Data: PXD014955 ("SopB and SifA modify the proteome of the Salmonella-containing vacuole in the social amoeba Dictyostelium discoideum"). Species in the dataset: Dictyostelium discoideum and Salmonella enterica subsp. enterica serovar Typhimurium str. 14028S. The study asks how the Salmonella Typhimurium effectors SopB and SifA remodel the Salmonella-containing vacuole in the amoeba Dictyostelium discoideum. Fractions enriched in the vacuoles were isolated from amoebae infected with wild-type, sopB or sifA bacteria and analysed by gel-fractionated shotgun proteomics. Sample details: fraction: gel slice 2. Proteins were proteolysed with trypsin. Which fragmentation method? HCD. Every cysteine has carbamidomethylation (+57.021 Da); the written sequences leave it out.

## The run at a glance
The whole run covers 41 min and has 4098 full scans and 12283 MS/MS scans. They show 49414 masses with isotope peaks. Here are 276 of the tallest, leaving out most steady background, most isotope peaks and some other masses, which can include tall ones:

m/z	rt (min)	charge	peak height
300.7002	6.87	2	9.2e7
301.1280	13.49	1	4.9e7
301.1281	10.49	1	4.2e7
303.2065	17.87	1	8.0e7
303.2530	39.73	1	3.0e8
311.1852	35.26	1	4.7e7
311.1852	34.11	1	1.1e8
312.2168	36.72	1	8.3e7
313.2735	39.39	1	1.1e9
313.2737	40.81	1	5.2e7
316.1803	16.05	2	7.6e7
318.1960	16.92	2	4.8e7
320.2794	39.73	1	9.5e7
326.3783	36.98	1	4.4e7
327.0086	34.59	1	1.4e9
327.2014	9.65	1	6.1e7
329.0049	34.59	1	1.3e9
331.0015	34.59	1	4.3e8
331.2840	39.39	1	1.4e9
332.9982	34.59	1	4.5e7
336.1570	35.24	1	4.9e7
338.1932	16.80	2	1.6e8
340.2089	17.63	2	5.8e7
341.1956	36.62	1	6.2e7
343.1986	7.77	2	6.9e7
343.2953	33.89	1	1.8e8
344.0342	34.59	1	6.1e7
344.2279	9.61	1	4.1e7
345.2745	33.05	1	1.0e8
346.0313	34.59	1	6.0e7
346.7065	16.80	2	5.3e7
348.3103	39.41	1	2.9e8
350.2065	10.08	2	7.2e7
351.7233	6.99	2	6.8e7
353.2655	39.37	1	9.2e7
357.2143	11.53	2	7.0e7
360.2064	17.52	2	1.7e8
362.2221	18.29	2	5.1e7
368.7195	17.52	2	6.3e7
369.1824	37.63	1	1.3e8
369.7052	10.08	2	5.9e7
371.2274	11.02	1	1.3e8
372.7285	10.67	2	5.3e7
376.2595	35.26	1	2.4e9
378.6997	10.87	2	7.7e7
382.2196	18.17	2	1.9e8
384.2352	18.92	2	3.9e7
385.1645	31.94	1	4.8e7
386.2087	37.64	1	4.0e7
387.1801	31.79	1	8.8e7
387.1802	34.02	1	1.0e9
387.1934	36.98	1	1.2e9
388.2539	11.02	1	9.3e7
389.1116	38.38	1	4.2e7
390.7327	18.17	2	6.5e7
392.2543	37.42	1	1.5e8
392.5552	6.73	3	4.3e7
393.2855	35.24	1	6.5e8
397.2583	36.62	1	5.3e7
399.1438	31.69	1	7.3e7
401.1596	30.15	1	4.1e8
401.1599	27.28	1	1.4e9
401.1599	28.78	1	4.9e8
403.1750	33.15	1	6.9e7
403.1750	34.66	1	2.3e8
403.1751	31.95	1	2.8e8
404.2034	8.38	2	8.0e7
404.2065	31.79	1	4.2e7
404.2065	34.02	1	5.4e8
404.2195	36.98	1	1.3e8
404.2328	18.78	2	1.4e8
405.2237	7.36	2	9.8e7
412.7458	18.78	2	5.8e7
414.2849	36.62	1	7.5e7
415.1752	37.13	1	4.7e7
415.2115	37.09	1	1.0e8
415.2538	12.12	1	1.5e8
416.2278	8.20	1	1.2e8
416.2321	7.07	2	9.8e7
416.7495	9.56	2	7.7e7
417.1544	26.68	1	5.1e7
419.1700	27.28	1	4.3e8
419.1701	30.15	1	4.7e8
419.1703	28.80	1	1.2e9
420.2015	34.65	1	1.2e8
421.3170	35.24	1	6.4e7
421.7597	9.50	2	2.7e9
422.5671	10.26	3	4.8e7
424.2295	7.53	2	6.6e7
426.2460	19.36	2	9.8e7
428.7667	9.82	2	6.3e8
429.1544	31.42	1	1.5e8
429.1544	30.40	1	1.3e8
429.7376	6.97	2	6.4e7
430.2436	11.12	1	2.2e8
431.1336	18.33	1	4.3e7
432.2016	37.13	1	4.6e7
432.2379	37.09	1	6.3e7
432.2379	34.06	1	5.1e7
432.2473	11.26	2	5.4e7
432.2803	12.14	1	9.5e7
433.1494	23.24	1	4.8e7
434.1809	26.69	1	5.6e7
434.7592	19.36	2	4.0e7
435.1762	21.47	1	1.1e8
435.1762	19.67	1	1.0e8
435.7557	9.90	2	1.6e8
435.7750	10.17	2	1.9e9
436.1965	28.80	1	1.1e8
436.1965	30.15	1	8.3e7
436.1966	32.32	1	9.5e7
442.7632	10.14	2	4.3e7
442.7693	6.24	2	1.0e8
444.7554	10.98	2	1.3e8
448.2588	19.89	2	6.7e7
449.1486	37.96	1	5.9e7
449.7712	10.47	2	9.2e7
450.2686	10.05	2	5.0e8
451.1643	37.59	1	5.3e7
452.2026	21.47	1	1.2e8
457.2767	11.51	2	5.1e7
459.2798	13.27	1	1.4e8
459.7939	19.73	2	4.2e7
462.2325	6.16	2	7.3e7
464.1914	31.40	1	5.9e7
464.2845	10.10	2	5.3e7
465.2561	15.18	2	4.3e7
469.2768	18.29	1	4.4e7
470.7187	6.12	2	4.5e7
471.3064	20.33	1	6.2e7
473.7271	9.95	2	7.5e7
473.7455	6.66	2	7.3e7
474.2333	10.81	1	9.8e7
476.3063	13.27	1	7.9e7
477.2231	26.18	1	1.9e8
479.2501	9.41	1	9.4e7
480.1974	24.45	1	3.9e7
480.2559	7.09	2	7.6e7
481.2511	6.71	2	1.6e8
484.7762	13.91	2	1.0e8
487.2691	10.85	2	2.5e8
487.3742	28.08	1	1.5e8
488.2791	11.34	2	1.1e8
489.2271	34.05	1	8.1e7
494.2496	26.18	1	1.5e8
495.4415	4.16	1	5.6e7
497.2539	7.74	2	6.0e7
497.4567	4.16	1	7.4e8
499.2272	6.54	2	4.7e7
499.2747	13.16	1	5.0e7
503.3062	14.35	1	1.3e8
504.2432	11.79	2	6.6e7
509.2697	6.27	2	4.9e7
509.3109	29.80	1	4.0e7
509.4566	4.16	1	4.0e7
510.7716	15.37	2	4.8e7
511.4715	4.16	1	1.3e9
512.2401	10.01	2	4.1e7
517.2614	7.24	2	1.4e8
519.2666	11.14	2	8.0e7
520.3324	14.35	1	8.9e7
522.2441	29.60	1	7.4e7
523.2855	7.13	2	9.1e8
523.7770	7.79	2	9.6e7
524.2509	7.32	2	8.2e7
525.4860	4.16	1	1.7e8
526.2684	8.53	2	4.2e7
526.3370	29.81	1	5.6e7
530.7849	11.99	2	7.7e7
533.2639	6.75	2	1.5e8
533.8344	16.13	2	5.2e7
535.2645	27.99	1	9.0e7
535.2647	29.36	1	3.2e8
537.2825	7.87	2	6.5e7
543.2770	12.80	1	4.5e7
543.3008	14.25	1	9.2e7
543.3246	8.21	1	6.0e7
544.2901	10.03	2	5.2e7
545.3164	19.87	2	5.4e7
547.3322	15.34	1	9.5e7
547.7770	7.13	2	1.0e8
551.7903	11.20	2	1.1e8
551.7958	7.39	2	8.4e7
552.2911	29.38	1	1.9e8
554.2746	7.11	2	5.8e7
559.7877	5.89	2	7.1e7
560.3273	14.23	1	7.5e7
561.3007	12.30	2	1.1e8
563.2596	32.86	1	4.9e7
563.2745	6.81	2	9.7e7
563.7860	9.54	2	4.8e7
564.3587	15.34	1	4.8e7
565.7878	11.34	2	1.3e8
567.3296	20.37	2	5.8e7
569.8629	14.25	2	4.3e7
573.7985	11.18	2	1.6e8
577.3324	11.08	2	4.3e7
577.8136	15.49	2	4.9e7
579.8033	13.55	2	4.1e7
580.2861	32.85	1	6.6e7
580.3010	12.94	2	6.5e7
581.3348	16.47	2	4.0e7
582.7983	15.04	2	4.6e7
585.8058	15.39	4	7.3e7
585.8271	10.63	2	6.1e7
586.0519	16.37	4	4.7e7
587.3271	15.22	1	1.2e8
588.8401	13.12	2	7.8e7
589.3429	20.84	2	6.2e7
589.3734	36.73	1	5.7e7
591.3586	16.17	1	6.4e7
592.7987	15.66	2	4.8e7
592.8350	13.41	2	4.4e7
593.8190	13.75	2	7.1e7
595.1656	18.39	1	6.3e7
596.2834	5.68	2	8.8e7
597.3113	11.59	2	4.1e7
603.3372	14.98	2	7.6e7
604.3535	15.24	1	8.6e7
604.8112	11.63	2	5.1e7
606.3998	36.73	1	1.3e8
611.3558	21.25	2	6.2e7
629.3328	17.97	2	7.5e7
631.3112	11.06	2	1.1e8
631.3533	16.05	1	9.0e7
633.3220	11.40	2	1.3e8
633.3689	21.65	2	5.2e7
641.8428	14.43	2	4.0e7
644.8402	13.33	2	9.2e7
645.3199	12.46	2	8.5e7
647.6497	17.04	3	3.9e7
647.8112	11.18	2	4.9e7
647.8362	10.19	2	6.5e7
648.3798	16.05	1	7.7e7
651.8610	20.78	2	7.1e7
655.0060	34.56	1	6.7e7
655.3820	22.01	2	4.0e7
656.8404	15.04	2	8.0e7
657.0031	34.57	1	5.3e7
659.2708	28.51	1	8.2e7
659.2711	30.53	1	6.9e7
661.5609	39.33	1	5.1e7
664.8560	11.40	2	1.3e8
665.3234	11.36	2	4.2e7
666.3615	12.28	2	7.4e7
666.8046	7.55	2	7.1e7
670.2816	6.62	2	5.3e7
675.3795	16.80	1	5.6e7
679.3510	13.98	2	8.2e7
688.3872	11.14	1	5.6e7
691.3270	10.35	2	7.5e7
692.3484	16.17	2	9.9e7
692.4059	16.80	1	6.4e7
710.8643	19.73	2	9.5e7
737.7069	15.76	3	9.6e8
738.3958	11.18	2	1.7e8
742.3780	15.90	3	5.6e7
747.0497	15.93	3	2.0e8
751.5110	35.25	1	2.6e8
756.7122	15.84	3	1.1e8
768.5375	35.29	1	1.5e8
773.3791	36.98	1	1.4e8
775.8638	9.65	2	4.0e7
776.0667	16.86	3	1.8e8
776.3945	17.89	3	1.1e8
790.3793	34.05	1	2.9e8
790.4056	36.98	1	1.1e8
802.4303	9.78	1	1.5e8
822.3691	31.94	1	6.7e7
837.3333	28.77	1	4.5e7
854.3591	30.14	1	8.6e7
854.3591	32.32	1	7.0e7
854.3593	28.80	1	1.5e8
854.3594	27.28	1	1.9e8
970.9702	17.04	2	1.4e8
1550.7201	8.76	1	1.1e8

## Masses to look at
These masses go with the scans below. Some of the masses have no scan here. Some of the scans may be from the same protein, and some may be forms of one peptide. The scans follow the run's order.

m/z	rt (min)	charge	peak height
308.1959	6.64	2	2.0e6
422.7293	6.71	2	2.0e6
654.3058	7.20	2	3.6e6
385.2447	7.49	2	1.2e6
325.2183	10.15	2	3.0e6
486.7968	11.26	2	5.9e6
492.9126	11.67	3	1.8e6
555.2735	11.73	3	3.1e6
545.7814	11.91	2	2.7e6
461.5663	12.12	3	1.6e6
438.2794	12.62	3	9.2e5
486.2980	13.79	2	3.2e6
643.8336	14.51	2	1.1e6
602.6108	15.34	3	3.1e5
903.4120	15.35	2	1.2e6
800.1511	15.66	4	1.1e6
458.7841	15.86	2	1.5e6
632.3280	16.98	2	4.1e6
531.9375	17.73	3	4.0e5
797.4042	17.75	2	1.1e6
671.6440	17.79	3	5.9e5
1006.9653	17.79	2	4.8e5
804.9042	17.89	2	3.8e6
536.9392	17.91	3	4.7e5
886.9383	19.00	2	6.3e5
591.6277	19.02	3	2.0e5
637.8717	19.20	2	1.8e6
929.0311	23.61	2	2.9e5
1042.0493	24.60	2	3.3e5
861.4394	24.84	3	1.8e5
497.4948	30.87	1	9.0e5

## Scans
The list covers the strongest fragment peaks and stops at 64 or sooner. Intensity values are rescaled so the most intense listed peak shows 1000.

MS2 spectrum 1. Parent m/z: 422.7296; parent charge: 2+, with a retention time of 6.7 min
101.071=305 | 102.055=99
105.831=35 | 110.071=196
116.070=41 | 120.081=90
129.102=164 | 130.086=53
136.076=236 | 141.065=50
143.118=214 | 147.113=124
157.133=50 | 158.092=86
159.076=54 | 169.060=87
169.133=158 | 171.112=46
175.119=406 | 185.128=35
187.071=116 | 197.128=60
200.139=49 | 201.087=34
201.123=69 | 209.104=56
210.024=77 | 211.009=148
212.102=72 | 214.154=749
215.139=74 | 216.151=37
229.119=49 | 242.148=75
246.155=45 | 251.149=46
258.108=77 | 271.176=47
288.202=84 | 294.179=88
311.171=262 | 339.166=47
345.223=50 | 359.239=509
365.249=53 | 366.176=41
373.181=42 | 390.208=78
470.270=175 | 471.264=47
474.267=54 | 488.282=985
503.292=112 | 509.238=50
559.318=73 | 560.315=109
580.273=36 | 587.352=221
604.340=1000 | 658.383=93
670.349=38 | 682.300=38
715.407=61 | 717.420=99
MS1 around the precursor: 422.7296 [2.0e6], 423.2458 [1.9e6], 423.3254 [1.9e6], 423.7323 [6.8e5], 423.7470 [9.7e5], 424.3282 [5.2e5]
Peptide: EGAVEALR (99%)
Assignments:
175.12  y1
288.20  y2
359.24  y3
488.28  y4
587.35  y5
294.18  y5^2+
658.38  y6
715.41  y7
187.07  b2
258.11  b3
158.09  y1-17
271.18  y2-17
470.27  y4-18
169.06  b2-18
339.17  b4-18
102.06  a1
159.08  a2

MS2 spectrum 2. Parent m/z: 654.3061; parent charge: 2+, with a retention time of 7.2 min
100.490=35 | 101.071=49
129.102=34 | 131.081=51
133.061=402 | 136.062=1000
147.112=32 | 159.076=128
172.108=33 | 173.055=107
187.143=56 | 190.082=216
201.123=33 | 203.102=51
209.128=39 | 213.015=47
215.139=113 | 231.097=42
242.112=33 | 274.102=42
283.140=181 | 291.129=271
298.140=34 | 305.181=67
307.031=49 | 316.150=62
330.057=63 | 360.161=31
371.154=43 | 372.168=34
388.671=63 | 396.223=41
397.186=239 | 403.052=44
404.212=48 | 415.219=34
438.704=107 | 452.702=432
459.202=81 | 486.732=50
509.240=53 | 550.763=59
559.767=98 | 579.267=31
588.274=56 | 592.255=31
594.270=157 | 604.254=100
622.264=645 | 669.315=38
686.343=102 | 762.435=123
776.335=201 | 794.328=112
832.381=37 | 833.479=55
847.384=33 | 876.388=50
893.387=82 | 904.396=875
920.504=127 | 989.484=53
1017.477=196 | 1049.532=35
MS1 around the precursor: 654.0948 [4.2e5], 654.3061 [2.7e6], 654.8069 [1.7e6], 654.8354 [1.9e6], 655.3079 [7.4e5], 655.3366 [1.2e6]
Peptide: unidentified

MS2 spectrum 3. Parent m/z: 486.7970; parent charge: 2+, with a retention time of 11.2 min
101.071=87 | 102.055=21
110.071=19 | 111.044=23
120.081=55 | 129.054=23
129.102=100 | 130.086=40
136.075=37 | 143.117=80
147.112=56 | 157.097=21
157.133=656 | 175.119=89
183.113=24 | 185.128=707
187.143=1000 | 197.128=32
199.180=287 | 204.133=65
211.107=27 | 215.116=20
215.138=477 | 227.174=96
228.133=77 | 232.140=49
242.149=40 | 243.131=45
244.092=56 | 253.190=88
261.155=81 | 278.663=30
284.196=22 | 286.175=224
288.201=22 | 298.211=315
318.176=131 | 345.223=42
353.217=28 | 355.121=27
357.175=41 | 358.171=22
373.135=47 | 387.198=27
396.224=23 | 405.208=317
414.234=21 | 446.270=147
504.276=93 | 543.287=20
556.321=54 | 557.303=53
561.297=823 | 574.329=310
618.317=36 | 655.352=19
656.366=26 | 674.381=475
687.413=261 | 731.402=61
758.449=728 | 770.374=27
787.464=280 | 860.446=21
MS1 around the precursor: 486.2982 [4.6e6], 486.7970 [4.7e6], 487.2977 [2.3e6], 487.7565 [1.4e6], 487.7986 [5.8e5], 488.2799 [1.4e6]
Peptide: TLAIQTIGR (99%)
Assignments:
175.12  y1
232.14  y2
345.22  y3
446.27  y4
574.33  y5
687.41  y6
758.45  y7
215.14  b2
286.18  b3
556.32  y5-18
557.30  y5-17
278.66  y5-18^2+
197.13  b2-18
187.14  a2
298.21  int. LAI
414.23  int. AIQT
101.07  imm. Q

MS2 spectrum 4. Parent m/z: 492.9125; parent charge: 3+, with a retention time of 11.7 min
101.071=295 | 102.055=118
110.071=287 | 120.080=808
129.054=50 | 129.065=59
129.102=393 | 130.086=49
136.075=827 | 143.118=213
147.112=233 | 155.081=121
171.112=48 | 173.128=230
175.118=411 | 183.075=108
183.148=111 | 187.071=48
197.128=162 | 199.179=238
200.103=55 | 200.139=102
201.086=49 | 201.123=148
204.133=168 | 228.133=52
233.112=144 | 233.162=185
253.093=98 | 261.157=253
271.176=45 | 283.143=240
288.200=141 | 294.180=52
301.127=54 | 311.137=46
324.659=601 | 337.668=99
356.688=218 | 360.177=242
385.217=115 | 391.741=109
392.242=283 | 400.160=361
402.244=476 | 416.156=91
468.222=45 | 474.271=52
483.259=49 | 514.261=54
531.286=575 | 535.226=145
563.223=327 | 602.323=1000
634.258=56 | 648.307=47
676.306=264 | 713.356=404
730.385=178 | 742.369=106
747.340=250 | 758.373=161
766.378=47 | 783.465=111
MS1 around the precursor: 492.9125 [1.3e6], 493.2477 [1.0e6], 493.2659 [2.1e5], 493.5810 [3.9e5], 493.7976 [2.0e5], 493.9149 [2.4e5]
Peptide: FDHYLAQAENLR (99%)
Assignments:
175.12  y1
288.20  y2
402.24  y3
531.29  y4
602.32  y5
730.39  y6
400.16  b3
563.22  b4
676.31  b5
747.34  b6
271.18  y2-17
385.22  y3-17
514.26  y4-17
713.36  y6-17
356.69  y6-18^2+
535.23  a4
648.31  a5
183.08  int. AE-18
200.10  int. AQ
200.14  int. NL-28
201.09  int. AE
228.13  int. NL
253.09  int. DH
301.13  int. HY
416.16  int. DHY
101.07  imm. Q
102.06  imm. E
110.07  imm. H
120.08  imm. F
136.08  imm. Y

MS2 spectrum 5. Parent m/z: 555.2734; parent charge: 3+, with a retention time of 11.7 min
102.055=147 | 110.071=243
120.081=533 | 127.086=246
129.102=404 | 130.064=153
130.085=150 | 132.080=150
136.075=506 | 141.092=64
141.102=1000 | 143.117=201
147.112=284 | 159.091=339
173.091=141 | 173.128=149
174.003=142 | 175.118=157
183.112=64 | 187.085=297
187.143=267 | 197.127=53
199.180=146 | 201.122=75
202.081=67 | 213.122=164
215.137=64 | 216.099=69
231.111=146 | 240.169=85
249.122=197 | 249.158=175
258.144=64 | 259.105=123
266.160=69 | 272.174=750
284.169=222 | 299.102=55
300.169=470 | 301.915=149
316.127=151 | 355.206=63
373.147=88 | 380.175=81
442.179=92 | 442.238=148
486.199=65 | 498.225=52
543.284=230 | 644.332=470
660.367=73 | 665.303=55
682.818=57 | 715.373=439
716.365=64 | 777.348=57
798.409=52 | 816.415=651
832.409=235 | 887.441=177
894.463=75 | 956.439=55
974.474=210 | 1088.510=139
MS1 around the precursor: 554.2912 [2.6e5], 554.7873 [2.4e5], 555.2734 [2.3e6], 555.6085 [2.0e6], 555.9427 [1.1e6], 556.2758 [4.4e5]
Peptide: LWEFNSATATTSAHK (99%)
Assignments:
147.11  y1
284.17  y2
355.21  y3
442.24  y4
543.28  y5
644.33  y6
715.37  y7
816.42  y8
974.47  y10
682.82  y13^2+
300.17  b2
777.35  b6
129.10  y1-18
130.09  y1-17
266.16  y2-18
798.41  y8-18
272.17  a2
173.09  int. AT
202.08  int. NS
316.13  int. WE
102.06  imm. E
110.07  imm. H
120.08  imm. F
159.09  imm. W

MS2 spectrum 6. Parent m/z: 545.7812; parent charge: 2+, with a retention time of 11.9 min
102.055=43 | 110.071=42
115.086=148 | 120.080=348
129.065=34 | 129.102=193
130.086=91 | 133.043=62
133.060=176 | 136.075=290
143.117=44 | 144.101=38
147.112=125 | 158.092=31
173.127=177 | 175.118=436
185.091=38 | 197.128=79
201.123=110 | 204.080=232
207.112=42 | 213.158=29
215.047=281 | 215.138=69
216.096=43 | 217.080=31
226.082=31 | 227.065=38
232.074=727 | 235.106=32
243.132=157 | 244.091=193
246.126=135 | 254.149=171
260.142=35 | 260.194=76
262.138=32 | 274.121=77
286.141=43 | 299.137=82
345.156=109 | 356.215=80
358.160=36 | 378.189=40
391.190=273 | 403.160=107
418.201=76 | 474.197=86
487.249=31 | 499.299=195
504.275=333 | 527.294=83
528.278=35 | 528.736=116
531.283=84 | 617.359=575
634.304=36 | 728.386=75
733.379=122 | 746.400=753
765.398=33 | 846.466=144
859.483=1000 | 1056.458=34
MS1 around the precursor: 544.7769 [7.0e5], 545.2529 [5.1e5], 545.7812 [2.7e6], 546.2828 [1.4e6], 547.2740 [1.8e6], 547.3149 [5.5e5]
Peptide: ACLELISER (99%)
Assignments:
175.12  y1
391.19  y3
504.28  y4
617.36  y5
746.40  y6
859.48  y7
232.07  b2
345.16  b3
474.20  b4
158.09  y1-17
487.25  y4-17
728.39  y6-18
204.08  a2
173.13  int. IS-28
201.12  int. IS
215.14  int. LE-28
217.08  int. SE
243.13  int. LE
246.13  int. CL-28
274.12  int. CL
356.22  int. LEL
403.16  int. CLE
102.06  imm. E
133.04  imm. C(cam)

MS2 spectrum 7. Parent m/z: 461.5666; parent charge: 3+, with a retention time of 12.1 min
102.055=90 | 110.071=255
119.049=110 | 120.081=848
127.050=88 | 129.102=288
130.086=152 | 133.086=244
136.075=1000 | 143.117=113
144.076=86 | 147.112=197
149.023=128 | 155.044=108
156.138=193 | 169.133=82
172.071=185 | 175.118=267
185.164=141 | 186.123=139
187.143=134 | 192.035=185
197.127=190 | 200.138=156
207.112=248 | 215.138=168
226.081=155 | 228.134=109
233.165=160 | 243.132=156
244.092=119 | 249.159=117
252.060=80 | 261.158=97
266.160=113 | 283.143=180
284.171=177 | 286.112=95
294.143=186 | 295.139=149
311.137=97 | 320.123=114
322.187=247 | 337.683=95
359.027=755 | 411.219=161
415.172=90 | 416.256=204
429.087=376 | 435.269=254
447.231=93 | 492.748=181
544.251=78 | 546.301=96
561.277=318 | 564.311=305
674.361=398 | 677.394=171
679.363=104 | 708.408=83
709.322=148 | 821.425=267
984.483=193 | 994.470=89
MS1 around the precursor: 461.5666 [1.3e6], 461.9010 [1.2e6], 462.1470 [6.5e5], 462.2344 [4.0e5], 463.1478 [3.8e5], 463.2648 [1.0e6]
Peptide: NGNIYFLNYHK (99%)
Assignments:
147.11  y1
284.17  y2
447.23  y3
561.28  y4
674.36  y5
337.68  y5^2+
821.43  y6
411.22  y6^2+
984.48  y7
492.75  y7^2+
172.07  b2
286.11  b3
709.32  b6
129.10  y1-18
130.09  y1-17
266.16  y2-18
155.04  b2-17
544.25  b5-18
144.08  a2
415.17  int. NYH
110.07  imm. H
120.08  imm. F
136.08  imm. Y

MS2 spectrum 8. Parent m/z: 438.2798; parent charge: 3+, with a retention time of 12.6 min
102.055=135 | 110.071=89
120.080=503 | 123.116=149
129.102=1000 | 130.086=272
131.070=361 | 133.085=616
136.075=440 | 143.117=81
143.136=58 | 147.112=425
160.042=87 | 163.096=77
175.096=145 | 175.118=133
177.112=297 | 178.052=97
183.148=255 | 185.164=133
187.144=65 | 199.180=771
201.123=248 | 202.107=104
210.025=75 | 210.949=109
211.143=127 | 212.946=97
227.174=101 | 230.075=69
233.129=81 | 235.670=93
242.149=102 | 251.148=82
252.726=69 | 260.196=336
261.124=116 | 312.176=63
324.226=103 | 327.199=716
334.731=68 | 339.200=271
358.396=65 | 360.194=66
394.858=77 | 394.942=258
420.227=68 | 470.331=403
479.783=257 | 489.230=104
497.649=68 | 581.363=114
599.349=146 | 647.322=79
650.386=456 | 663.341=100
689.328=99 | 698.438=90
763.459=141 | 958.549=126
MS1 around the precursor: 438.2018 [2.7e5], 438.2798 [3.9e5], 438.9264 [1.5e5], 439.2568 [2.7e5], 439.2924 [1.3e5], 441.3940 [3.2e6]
Peptide: LIKPYVEPILK (95%)
Assignments:
147.11  y1
260.20  y2
187.14  y3^2+
470.33  y4
235.67  y4^2+
698.44  y6
958.55  y8
479.78  y8^2+
227.17  b2
129.10  y1-18
130.09  y1-17
581.36  y5-18
199.18  a2
324.23  int. PIL
489.23  int. PYVE
102.06  imm. E
136.08  imm. Y

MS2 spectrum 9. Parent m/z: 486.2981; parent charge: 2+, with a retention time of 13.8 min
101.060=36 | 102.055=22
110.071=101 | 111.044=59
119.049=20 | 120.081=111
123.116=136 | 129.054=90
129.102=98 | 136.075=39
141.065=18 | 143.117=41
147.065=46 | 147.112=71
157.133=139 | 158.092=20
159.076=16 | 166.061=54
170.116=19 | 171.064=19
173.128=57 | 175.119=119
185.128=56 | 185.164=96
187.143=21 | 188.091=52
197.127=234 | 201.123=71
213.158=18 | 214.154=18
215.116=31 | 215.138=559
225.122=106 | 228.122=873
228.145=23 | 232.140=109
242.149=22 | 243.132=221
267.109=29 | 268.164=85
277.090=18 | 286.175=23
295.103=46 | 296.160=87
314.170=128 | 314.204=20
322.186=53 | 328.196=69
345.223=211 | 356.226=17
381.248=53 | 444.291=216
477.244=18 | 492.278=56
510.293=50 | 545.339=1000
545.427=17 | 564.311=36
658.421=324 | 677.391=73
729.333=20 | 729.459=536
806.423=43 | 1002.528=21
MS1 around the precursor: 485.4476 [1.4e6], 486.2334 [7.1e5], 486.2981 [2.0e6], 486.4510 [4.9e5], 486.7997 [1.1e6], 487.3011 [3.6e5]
Peptide: ELAITVIGR (99%)
Assignments:
175.12  y1
232.14  y2
345.22  y3
444.29  y4
545.34  y5
658.42  y6
729.46  y7
243.13  b2
314.17  b3
158.09  y1-17
215.12  y2-17
328.20  y3-17
356.23  y7-18^2+
225.12  b2-18
296.16  b3-18
510.29  b5-18
102.06  a1
215.14  a2
286.18  a3
157.13  int. LA-28
173.13  int. TV-28
185.13  int. LA
185.16  int. VI-28
201.12  int. TV
213.16  int. VI
314.20  int. ITV

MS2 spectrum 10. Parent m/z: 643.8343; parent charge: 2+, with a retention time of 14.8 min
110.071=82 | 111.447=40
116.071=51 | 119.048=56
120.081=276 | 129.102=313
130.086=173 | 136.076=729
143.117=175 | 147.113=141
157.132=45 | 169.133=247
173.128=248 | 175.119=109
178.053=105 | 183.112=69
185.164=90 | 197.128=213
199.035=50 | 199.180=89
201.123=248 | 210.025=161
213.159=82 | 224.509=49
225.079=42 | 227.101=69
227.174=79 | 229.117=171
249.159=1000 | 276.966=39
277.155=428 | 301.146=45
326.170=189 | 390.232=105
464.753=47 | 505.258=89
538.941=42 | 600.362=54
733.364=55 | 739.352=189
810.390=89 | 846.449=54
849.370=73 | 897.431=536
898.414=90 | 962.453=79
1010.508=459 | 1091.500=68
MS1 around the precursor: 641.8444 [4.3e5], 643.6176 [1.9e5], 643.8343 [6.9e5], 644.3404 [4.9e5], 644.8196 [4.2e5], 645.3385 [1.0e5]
Peptide: YIISASFDGSVK (99%)
Assignments:
147.11  y1
505.26  y5
739.35  y7
810.39  y8
1010.51  y10
277.16  b2
390.23  b3
897.43  b8
129.10  y1-18
130.09  y1-17
249.16  a2
173.13  int. IS-28
183.11  int. IS-18
199.18  int. II-28
201.12  int. IS
227.17  int. II
120.08  imm. F
136.08  imm. Y

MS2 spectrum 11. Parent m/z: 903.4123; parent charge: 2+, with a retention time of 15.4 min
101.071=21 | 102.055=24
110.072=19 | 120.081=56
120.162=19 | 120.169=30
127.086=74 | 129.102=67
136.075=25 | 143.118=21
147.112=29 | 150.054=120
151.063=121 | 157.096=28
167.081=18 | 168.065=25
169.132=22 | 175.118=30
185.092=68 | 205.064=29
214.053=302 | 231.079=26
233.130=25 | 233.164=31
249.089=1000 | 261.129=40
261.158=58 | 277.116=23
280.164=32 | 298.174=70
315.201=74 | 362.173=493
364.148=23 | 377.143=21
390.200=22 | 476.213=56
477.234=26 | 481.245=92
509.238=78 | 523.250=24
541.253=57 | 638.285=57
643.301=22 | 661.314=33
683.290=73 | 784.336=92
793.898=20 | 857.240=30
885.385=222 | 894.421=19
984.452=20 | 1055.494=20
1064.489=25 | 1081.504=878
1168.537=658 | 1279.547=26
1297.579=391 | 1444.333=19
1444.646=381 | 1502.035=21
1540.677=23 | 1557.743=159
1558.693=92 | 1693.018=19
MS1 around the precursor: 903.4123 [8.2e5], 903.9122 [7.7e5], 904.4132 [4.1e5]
Peptide: TM[Oxidation]IFESPVTTCSFNR (99%)
Assignments:
175.12  y1
683.29  y5
784.34  y6
885.39  y7
984.45  y8
1081.50  y9
541.25  y9^2+
1168.54  y10
1297.58  y11
1444.65  y12
1557.74  y13
249.09  b2
362.17  b3
509.24  b4
638.29  b5
185.09  b2-64
231.08  b2-18
298.17  b3-64
661.31  b6-64
481.25  a4
233.16  int. IF-28
261.16  int. IF
277.12  int. FE
364.15  int. FES
390.20  int. IFE
477.23  int. IFES
102.06  imm. E
120.08  imm. F

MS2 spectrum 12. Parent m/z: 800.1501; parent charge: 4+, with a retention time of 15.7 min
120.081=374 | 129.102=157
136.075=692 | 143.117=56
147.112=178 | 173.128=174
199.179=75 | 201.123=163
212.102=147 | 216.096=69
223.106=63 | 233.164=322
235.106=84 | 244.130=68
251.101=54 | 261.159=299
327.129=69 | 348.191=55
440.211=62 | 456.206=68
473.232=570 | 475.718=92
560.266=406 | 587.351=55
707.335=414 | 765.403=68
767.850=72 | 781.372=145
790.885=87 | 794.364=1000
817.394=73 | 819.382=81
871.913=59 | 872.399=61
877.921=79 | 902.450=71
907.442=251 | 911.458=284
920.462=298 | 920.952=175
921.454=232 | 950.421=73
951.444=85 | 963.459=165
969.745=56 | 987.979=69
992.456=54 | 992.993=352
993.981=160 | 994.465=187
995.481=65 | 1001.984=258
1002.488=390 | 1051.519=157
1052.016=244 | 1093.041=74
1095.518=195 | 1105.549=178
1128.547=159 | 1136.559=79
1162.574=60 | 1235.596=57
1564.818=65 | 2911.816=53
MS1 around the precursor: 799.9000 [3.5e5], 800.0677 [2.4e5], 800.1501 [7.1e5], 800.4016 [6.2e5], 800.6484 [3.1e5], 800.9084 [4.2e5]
Peptide: IFSPLNDKPVTHQTSSSYVTSLSFSPNDK isolated at M+1 (85%)
Assignments:
147.11  y1
473.23  y4
560.27  y5
707.34  y6
794.36  y7
907.44  y8
994.47  y9
1095.52  y10
1093.04  y20^2+
261.16  b2
348.19  b3
920.46  b17^2+
1001.98  b18^2+
1051.52  b19^2+
129.10  y1-18
244.13  y2-18
456.21  y4-17
911.46  b17-18^2+
992.99  b18-18^2+
1136.56  b21-18^2+
233.16  a2
173.13  int. VT-28
201.12  int. VT
212.10  int. PN
223.11  int. SY-28
235.11  int. FS
251.10  int. SY
327.13  int. PND
440.21  int. PLND
120.08  imm. F
136.08  imm. Y
1002.49  b18^2+ iso1
1052.02  b19^2+ iso1

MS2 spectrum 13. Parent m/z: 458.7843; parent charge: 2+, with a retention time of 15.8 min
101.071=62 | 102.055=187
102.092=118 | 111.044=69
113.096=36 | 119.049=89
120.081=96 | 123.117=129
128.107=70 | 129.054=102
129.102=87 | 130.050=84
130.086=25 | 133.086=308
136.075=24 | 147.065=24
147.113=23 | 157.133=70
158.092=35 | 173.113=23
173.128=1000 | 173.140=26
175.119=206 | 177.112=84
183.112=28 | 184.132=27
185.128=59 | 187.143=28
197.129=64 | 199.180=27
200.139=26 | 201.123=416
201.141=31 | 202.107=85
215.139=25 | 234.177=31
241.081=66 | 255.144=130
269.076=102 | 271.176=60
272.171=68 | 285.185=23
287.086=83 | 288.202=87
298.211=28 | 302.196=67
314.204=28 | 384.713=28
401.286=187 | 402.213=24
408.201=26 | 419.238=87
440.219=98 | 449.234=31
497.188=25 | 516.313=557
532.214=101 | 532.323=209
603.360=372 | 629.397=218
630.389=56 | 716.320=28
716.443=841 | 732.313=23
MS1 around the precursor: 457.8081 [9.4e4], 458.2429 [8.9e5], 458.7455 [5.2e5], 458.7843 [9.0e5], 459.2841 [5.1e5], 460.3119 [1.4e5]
Peptide: TVLALFPR (99%)
Assignments:
175.12  y1
272.17  y2
419.24  y3
532.32  y4
603.36  y5
716.44  y6
201.12  b2
314.20  b3
158.09  y1-17
255.14  y2-17
402.21  y3-17
183.11  b2-18
173.13  a2
157.13  int. LA-28
185.13  int. LA
298.21  int. LAL
120.08  imm. F

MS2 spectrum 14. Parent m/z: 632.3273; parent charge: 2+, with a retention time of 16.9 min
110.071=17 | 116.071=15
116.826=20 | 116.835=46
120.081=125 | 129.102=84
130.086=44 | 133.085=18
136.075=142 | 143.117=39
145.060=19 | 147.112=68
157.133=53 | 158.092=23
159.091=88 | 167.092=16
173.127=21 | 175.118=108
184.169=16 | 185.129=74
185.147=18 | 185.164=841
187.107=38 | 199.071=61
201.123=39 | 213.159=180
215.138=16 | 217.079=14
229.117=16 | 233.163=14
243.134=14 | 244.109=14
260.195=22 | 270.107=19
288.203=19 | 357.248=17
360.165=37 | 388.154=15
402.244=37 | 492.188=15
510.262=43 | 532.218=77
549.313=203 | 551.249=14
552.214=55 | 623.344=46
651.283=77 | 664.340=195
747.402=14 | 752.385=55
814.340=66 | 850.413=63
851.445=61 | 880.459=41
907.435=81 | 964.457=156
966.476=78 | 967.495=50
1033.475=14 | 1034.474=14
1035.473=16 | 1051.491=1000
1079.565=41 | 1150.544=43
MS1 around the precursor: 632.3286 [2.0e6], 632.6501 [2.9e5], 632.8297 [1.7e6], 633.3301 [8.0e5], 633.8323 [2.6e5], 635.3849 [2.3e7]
Peptide: LVSGGWDFNLR (99%)
Assignments:
175.12  y1
288.20  y2
402.24  y3
549.31  y4
664.34  y5
850.41  y6
907.44  y7
964.46  y8
1051.49  y9
213.16  b2
158.09  y1-17
1033.48  y9-18
1034.47  y9-17
185.16  a2
145.06  int. SG
187.11  int. VS
244.11  int. GW
120.08  imm. F
159.09  imm. W
1035.47  y9-17 iso1

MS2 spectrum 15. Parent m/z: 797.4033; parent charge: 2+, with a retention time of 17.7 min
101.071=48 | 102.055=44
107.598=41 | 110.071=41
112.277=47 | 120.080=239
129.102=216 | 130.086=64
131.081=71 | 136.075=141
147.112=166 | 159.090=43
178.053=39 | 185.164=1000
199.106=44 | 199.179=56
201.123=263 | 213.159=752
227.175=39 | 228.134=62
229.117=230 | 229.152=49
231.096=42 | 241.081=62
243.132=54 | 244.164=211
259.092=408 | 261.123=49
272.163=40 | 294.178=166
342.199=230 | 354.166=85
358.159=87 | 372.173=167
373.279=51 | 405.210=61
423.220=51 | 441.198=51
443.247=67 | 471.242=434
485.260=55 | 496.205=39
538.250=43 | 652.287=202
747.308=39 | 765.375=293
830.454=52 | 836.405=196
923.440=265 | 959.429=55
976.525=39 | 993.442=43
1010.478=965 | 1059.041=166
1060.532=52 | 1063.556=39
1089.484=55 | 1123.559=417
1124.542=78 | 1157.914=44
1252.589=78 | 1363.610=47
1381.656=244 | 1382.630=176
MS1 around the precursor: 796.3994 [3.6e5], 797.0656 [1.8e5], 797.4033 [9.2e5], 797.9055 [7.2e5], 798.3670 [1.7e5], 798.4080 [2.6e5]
Peptide: LVEEISSALNDEFK (99%)
Assignments:
147.11  y1
294.18  y2
423.22  y3
538.25  y4
652.29  y5
765.38  y6
836.41  y7
923.44  y8
1010.48  y9
1123.56  y10
1252.59  y11
1381.66  y12
213.16  b2
342.20  b3
471.24  b4
129.10  y1-18
130.09  y1-17
405.21  y3-18
993.44  y9-17
1363.61  y12-18
185.16  a2
443.25  a4
201.12  int. IS
228.13  int. LN
229.12  int. VE
231.10  int. EE-28
241.08  int. EE-18
243.13  int. EI
259.09  int. EE
354.17  int. EEI-18
358.16  int. VEE
372.17  int. EEI
102.06  imm. E
120.08  imm. F

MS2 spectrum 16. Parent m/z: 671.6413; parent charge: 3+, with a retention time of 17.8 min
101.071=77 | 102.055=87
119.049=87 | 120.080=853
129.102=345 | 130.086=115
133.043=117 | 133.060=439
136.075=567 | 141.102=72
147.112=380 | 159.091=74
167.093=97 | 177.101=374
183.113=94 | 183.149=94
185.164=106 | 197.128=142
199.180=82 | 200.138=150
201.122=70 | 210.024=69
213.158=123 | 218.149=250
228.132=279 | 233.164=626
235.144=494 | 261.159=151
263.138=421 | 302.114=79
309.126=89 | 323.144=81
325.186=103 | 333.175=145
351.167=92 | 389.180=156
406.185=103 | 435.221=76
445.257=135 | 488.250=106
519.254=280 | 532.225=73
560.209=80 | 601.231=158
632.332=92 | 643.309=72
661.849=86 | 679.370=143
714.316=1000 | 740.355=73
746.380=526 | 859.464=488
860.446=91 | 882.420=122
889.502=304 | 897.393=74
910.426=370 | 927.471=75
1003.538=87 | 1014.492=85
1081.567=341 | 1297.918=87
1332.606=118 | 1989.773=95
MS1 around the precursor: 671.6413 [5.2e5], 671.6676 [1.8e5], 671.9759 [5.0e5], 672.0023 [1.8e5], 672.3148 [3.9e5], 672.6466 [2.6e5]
Peptide: YVATCGQDCVLNIWDAK (90%)
Assignments:
147.11  y1
218.15  y2
333.18  y3
167.09  y3^2+
519.25  y4
632.33  y5
746.38  y6
859.46  y7
263.14  b2
435.22  b4
129.10  y1-18
130.09  y1-17
200.14  y2-18
201.12  y2-17
235.14  a2
101.07  imm. Q
133.04  imm. C(cam)
136.08  imm. Y
159.09  imm. W

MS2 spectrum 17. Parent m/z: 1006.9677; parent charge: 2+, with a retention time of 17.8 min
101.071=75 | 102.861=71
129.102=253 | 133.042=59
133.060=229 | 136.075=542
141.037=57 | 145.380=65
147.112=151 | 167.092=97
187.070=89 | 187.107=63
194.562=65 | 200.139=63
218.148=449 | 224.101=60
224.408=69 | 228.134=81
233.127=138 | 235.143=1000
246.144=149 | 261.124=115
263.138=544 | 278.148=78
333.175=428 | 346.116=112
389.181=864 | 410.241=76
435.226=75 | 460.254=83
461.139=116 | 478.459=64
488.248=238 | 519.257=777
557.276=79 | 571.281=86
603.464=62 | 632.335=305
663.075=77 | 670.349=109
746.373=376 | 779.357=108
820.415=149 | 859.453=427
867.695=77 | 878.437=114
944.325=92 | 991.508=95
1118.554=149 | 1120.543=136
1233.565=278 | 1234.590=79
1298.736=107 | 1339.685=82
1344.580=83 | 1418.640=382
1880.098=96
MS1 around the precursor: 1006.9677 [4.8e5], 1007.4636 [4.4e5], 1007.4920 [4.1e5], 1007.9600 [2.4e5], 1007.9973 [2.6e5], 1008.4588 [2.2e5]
Same neutral mass as scan 16, at another charge and at about the same time. The peaks in common include that scan's b4, y1, y2, y3, y4, y5, y6 and y7.
Peptide: YVATCGQDCVLNIWDAK (99%)
Assignments:
147.11  y1
218.15  y2
333.18  y3
519.26  y4
632.34  y5
746.37  y6
859.45  y7
1118.55  y9
1233.57  y10
1418.64  y12
263.14  b2
435.23  b4
129.10  y1-18
200.14  y2-18
235.14  a2
187.07  int. DA
228.13  int. LN
346.12  int. CGQ
461.14  int. CGQD
101.07  imm. Q
133.04  imm. C(cam)
136.08  imm. Y

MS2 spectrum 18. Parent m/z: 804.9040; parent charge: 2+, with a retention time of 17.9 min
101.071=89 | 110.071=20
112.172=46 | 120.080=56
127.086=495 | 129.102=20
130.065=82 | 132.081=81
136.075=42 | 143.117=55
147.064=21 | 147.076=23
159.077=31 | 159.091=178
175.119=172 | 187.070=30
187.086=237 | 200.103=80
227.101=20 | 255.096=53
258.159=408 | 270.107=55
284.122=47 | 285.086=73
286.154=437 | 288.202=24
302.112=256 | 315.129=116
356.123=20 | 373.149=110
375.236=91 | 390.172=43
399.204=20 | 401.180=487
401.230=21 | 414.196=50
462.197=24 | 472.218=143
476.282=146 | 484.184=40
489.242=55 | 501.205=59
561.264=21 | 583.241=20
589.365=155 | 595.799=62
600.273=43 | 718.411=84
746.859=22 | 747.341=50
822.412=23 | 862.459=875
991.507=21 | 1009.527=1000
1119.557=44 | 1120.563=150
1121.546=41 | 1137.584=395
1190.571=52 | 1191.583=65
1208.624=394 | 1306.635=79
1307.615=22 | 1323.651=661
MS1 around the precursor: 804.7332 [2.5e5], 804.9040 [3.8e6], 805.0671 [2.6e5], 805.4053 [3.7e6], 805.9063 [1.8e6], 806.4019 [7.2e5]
Peptide: VWDAQFGSEITSLR (99%)
Assignments:
175.12  y1
288.20  y2
375.24  y3
476.28  y4
589.37  y5
718.41  y6
862.46  y8
1009.53  y9
1137.58  y10
1208.62  y11
1323.65  y12
286.15  b2
401.18  b3
472.22  b4
600.27  b5
747.34  b6
1120.56  y10-17
1306.64  y12-17
746.86  y13-17^2+
258.16  a2
159.08  int. DA-28
187.07  int. DA
200.10  int. AQ
302.11  int. WD
315.13  int. DAQ
373.15  int. WDA
462.20  int. DAQF
501.21  int. WDAQ
101.07  imm. Q
120.08  imm. F
159.09  imm. W

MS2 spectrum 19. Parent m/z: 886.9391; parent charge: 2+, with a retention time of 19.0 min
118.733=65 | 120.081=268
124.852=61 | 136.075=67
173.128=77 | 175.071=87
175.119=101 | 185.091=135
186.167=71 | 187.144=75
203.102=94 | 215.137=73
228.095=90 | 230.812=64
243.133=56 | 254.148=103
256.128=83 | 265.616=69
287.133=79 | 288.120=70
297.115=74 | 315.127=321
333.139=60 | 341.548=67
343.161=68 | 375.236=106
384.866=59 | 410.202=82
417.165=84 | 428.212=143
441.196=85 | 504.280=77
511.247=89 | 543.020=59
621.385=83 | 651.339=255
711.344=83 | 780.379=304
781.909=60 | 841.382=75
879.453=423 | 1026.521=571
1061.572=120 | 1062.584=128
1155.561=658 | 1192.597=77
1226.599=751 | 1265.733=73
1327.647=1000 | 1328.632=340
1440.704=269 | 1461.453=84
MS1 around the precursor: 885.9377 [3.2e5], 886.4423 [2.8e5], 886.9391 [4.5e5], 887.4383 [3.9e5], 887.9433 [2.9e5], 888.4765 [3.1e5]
Peptide: SSGTLTAEFVEFEVTR (99%)
Assignments:
175.12  y1
375.24  y3
504.28  y4
651.34  y5
780.38  y6
879.45  y7
1026.52  y8
1155.56  y9
1226.60  y10
1327.65  y11
175.07  b2
333.14  b4
315.13  b4-18
428.21  b5-18
187.14  int. TL-28
215.14  int. TL
120.08  imm. F

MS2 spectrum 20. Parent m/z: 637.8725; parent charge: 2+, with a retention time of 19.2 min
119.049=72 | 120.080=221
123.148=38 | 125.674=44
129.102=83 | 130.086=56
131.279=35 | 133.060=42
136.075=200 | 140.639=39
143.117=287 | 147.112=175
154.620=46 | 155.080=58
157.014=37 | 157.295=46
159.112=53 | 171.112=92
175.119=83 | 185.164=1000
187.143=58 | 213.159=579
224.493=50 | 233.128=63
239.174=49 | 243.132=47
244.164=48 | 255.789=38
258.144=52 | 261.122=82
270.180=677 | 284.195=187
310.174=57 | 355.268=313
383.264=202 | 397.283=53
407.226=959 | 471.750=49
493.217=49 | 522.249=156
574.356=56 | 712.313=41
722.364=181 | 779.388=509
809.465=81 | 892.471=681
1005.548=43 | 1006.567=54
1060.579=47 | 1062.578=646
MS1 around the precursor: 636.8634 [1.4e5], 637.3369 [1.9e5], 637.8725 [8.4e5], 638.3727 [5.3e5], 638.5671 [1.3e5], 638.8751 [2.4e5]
Peptide: VLGILGSLDPYK (99%)
Assignments:
147.11  y1
310.17  y2
407.23  y3
522.25  y4
722.36  y6
779.39  y7
892.47  y8
1005.55  y9
1062.58  y10
213.16  b2
270.18  b3
383.26  b4
129.10  y1-18
130.09  y1-17
185.16  a2
355.27  a4
143.12  int. LG-28
171.11  int. LG
233.13  int. PY-28
258.14  int. LGS
261.12  int. PY
284.20  int. LGI
136.08  imm. Y

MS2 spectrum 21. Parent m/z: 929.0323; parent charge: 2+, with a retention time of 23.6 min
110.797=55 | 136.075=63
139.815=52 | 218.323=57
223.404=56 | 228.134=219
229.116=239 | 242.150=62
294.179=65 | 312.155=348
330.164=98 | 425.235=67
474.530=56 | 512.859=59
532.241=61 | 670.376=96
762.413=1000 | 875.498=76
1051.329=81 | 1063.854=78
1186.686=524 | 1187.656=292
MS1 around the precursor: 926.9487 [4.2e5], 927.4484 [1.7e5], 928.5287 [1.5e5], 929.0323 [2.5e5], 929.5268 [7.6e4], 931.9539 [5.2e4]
Peptide: DLTINLPTLIPNIQYK isolated at M+1 (90%)
Assignments:
762.41  y6
875.50  y7
1186.69  y10
229.12  b2
330.16  b3
670.38  b6
312.16  b3-18
425.24  b4-18
228.13  int. IN
242.15  int. IQ
136.08  imm. Y

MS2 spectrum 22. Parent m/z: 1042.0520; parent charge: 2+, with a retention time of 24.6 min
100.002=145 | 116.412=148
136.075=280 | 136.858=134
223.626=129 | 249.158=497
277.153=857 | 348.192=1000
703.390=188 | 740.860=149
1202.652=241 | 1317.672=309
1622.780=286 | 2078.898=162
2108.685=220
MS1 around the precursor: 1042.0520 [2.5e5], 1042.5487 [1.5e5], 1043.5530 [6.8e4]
Peptide: YLAIGTFDGTVELLDIASGK (90%)
Assignments:
703.39  y7
1202.65  y12
1317.67  y13
1622.78  y16
277.15  b2
348.19  b3
249.16  a2
136.08  imm. Y

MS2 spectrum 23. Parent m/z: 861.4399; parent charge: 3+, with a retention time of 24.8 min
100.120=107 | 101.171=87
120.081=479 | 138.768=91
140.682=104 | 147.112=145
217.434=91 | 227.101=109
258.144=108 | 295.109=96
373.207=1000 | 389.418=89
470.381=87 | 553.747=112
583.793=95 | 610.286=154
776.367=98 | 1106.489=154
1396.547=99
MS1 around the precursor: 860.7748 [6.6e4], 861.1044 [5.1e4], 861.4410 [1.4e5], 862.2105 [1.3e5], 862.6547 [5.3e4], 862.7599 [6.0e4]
Peptide: FM[Oxidation]NELNNNLIFELVNSSVIPEK isolated at M+2 (60%)
Assignments:
147.11  y1
373.21  y3
295.11  b2
1106.49  b9
258.14  y2-18
227.10  int. PE
120.08  imm. F

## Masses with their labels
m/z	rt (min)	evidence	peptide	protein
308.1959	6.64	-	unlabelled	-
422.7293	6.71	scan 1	EGAVEALR	tor
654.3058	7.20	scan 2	unlabelled	-
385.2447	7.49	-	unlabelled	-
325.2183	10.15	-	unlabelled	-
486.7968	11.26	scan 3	TLAIQTIGR	tor
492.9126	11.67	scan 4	FDHYLAQAENLR	tor
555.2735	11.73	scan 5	LWEFNSATATTSAHK	WD40 repeat-containing protein (Q54CB5)
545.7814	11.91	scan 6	ACLELISER	tor
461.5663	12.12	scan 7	NGNIYFLNYHK	WD40 repeat-containing protein (Q54CB5)
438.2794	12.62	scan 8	LIKPYVEPILK	tor
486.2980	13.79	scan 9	ELAITVIGR	tor
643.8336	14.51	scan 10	YIISASFDGSVK	WD40 repeat-containing protein (Q54CB5)
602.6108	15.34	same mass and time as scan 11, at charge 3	TM[Oxidation]IFESPVTTCSFNR	WD40 repeat-containing protein (Q54CB5)
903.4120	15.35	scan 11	TM[Oxidation]IFESPVTTCSFNR	WD40 repeat-containing protein (Q54CB5)
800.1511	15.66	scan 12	IFSPLNDKPVTHQTSSSYVTSLSFSPNDK isolated at M+1	WD40 repeat-containing protein (Q54CB5)
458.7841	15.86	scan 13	TVLALFPR	tor
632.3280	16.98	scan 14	LVSGGWDFNLR	WD40 repeat-containing protein (Q54CB5)
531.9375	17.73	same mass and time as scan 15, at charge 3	LVEEISSALNDEFK	tor
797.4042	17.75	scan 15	LVEEISSALNDEFK	tor
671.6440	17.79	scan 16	YVATCGQDCVLNIWDAK	WD40 repeat-containing protein (Q54CB5)
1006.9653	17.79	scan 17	YVATCGQDCVLNIWDAK	WD40 repeat-containing protein (Q54CB5)
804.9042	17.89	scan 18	VWDAQFGSEITSLR	WD40 repeat-containing protein (Q54CB5)
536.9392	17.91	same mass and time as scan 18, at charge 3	VWDAQFGSEITSLR	WD40 repeat-containing protein (Q54CB5)
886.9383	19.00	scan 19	SSGTLTAEFVEFEVTR	tor
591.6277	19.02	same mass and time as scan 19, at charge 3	SSGTLTAEFVEFEVTR	tor
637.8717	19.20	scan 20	VLGILGSLDPYK	tor
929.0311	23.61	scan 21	DLTINLPTLIPNIQYK isolated at M+1	tor
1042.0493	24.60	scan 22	YLAIGTFDGTVELLDIASGK	WD40 repeat-containing protein (Q54CB5)
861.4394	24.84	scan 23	FM[Oxidation]NELNNNLIFELVNSSVIPEK isolated at M+2 (uncertain)	tor, if the peptide is right
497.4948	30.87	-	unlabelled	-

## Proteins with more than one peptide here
- Scans 1, 3, 4, 6, 8, 9, 13, 15, 19, 20 and 21: 11 peptides of Serine/threonine-protein kinase tor (tor, Q86C65). These scans cover residues 130-145, 201-217, 289-296, 413-428, 573-584, 599-607, 657-667, 773-784, 928-941 and 1006-1014 of its 2380 residues. Scan 23 may belong here too.
- Scans 5, 7, 10, 11, 12, 14, 16, 17, 18 and 22: 9 peptides of WD40 repeat-containing protein (DDB_G0293070, Q54CB5). These scans cover residues 1971-1981, 2012-2037, 2131-2145, 2159-2175, 2182-2196, 2304-2352 and 2420-2430 of its 2430 residues.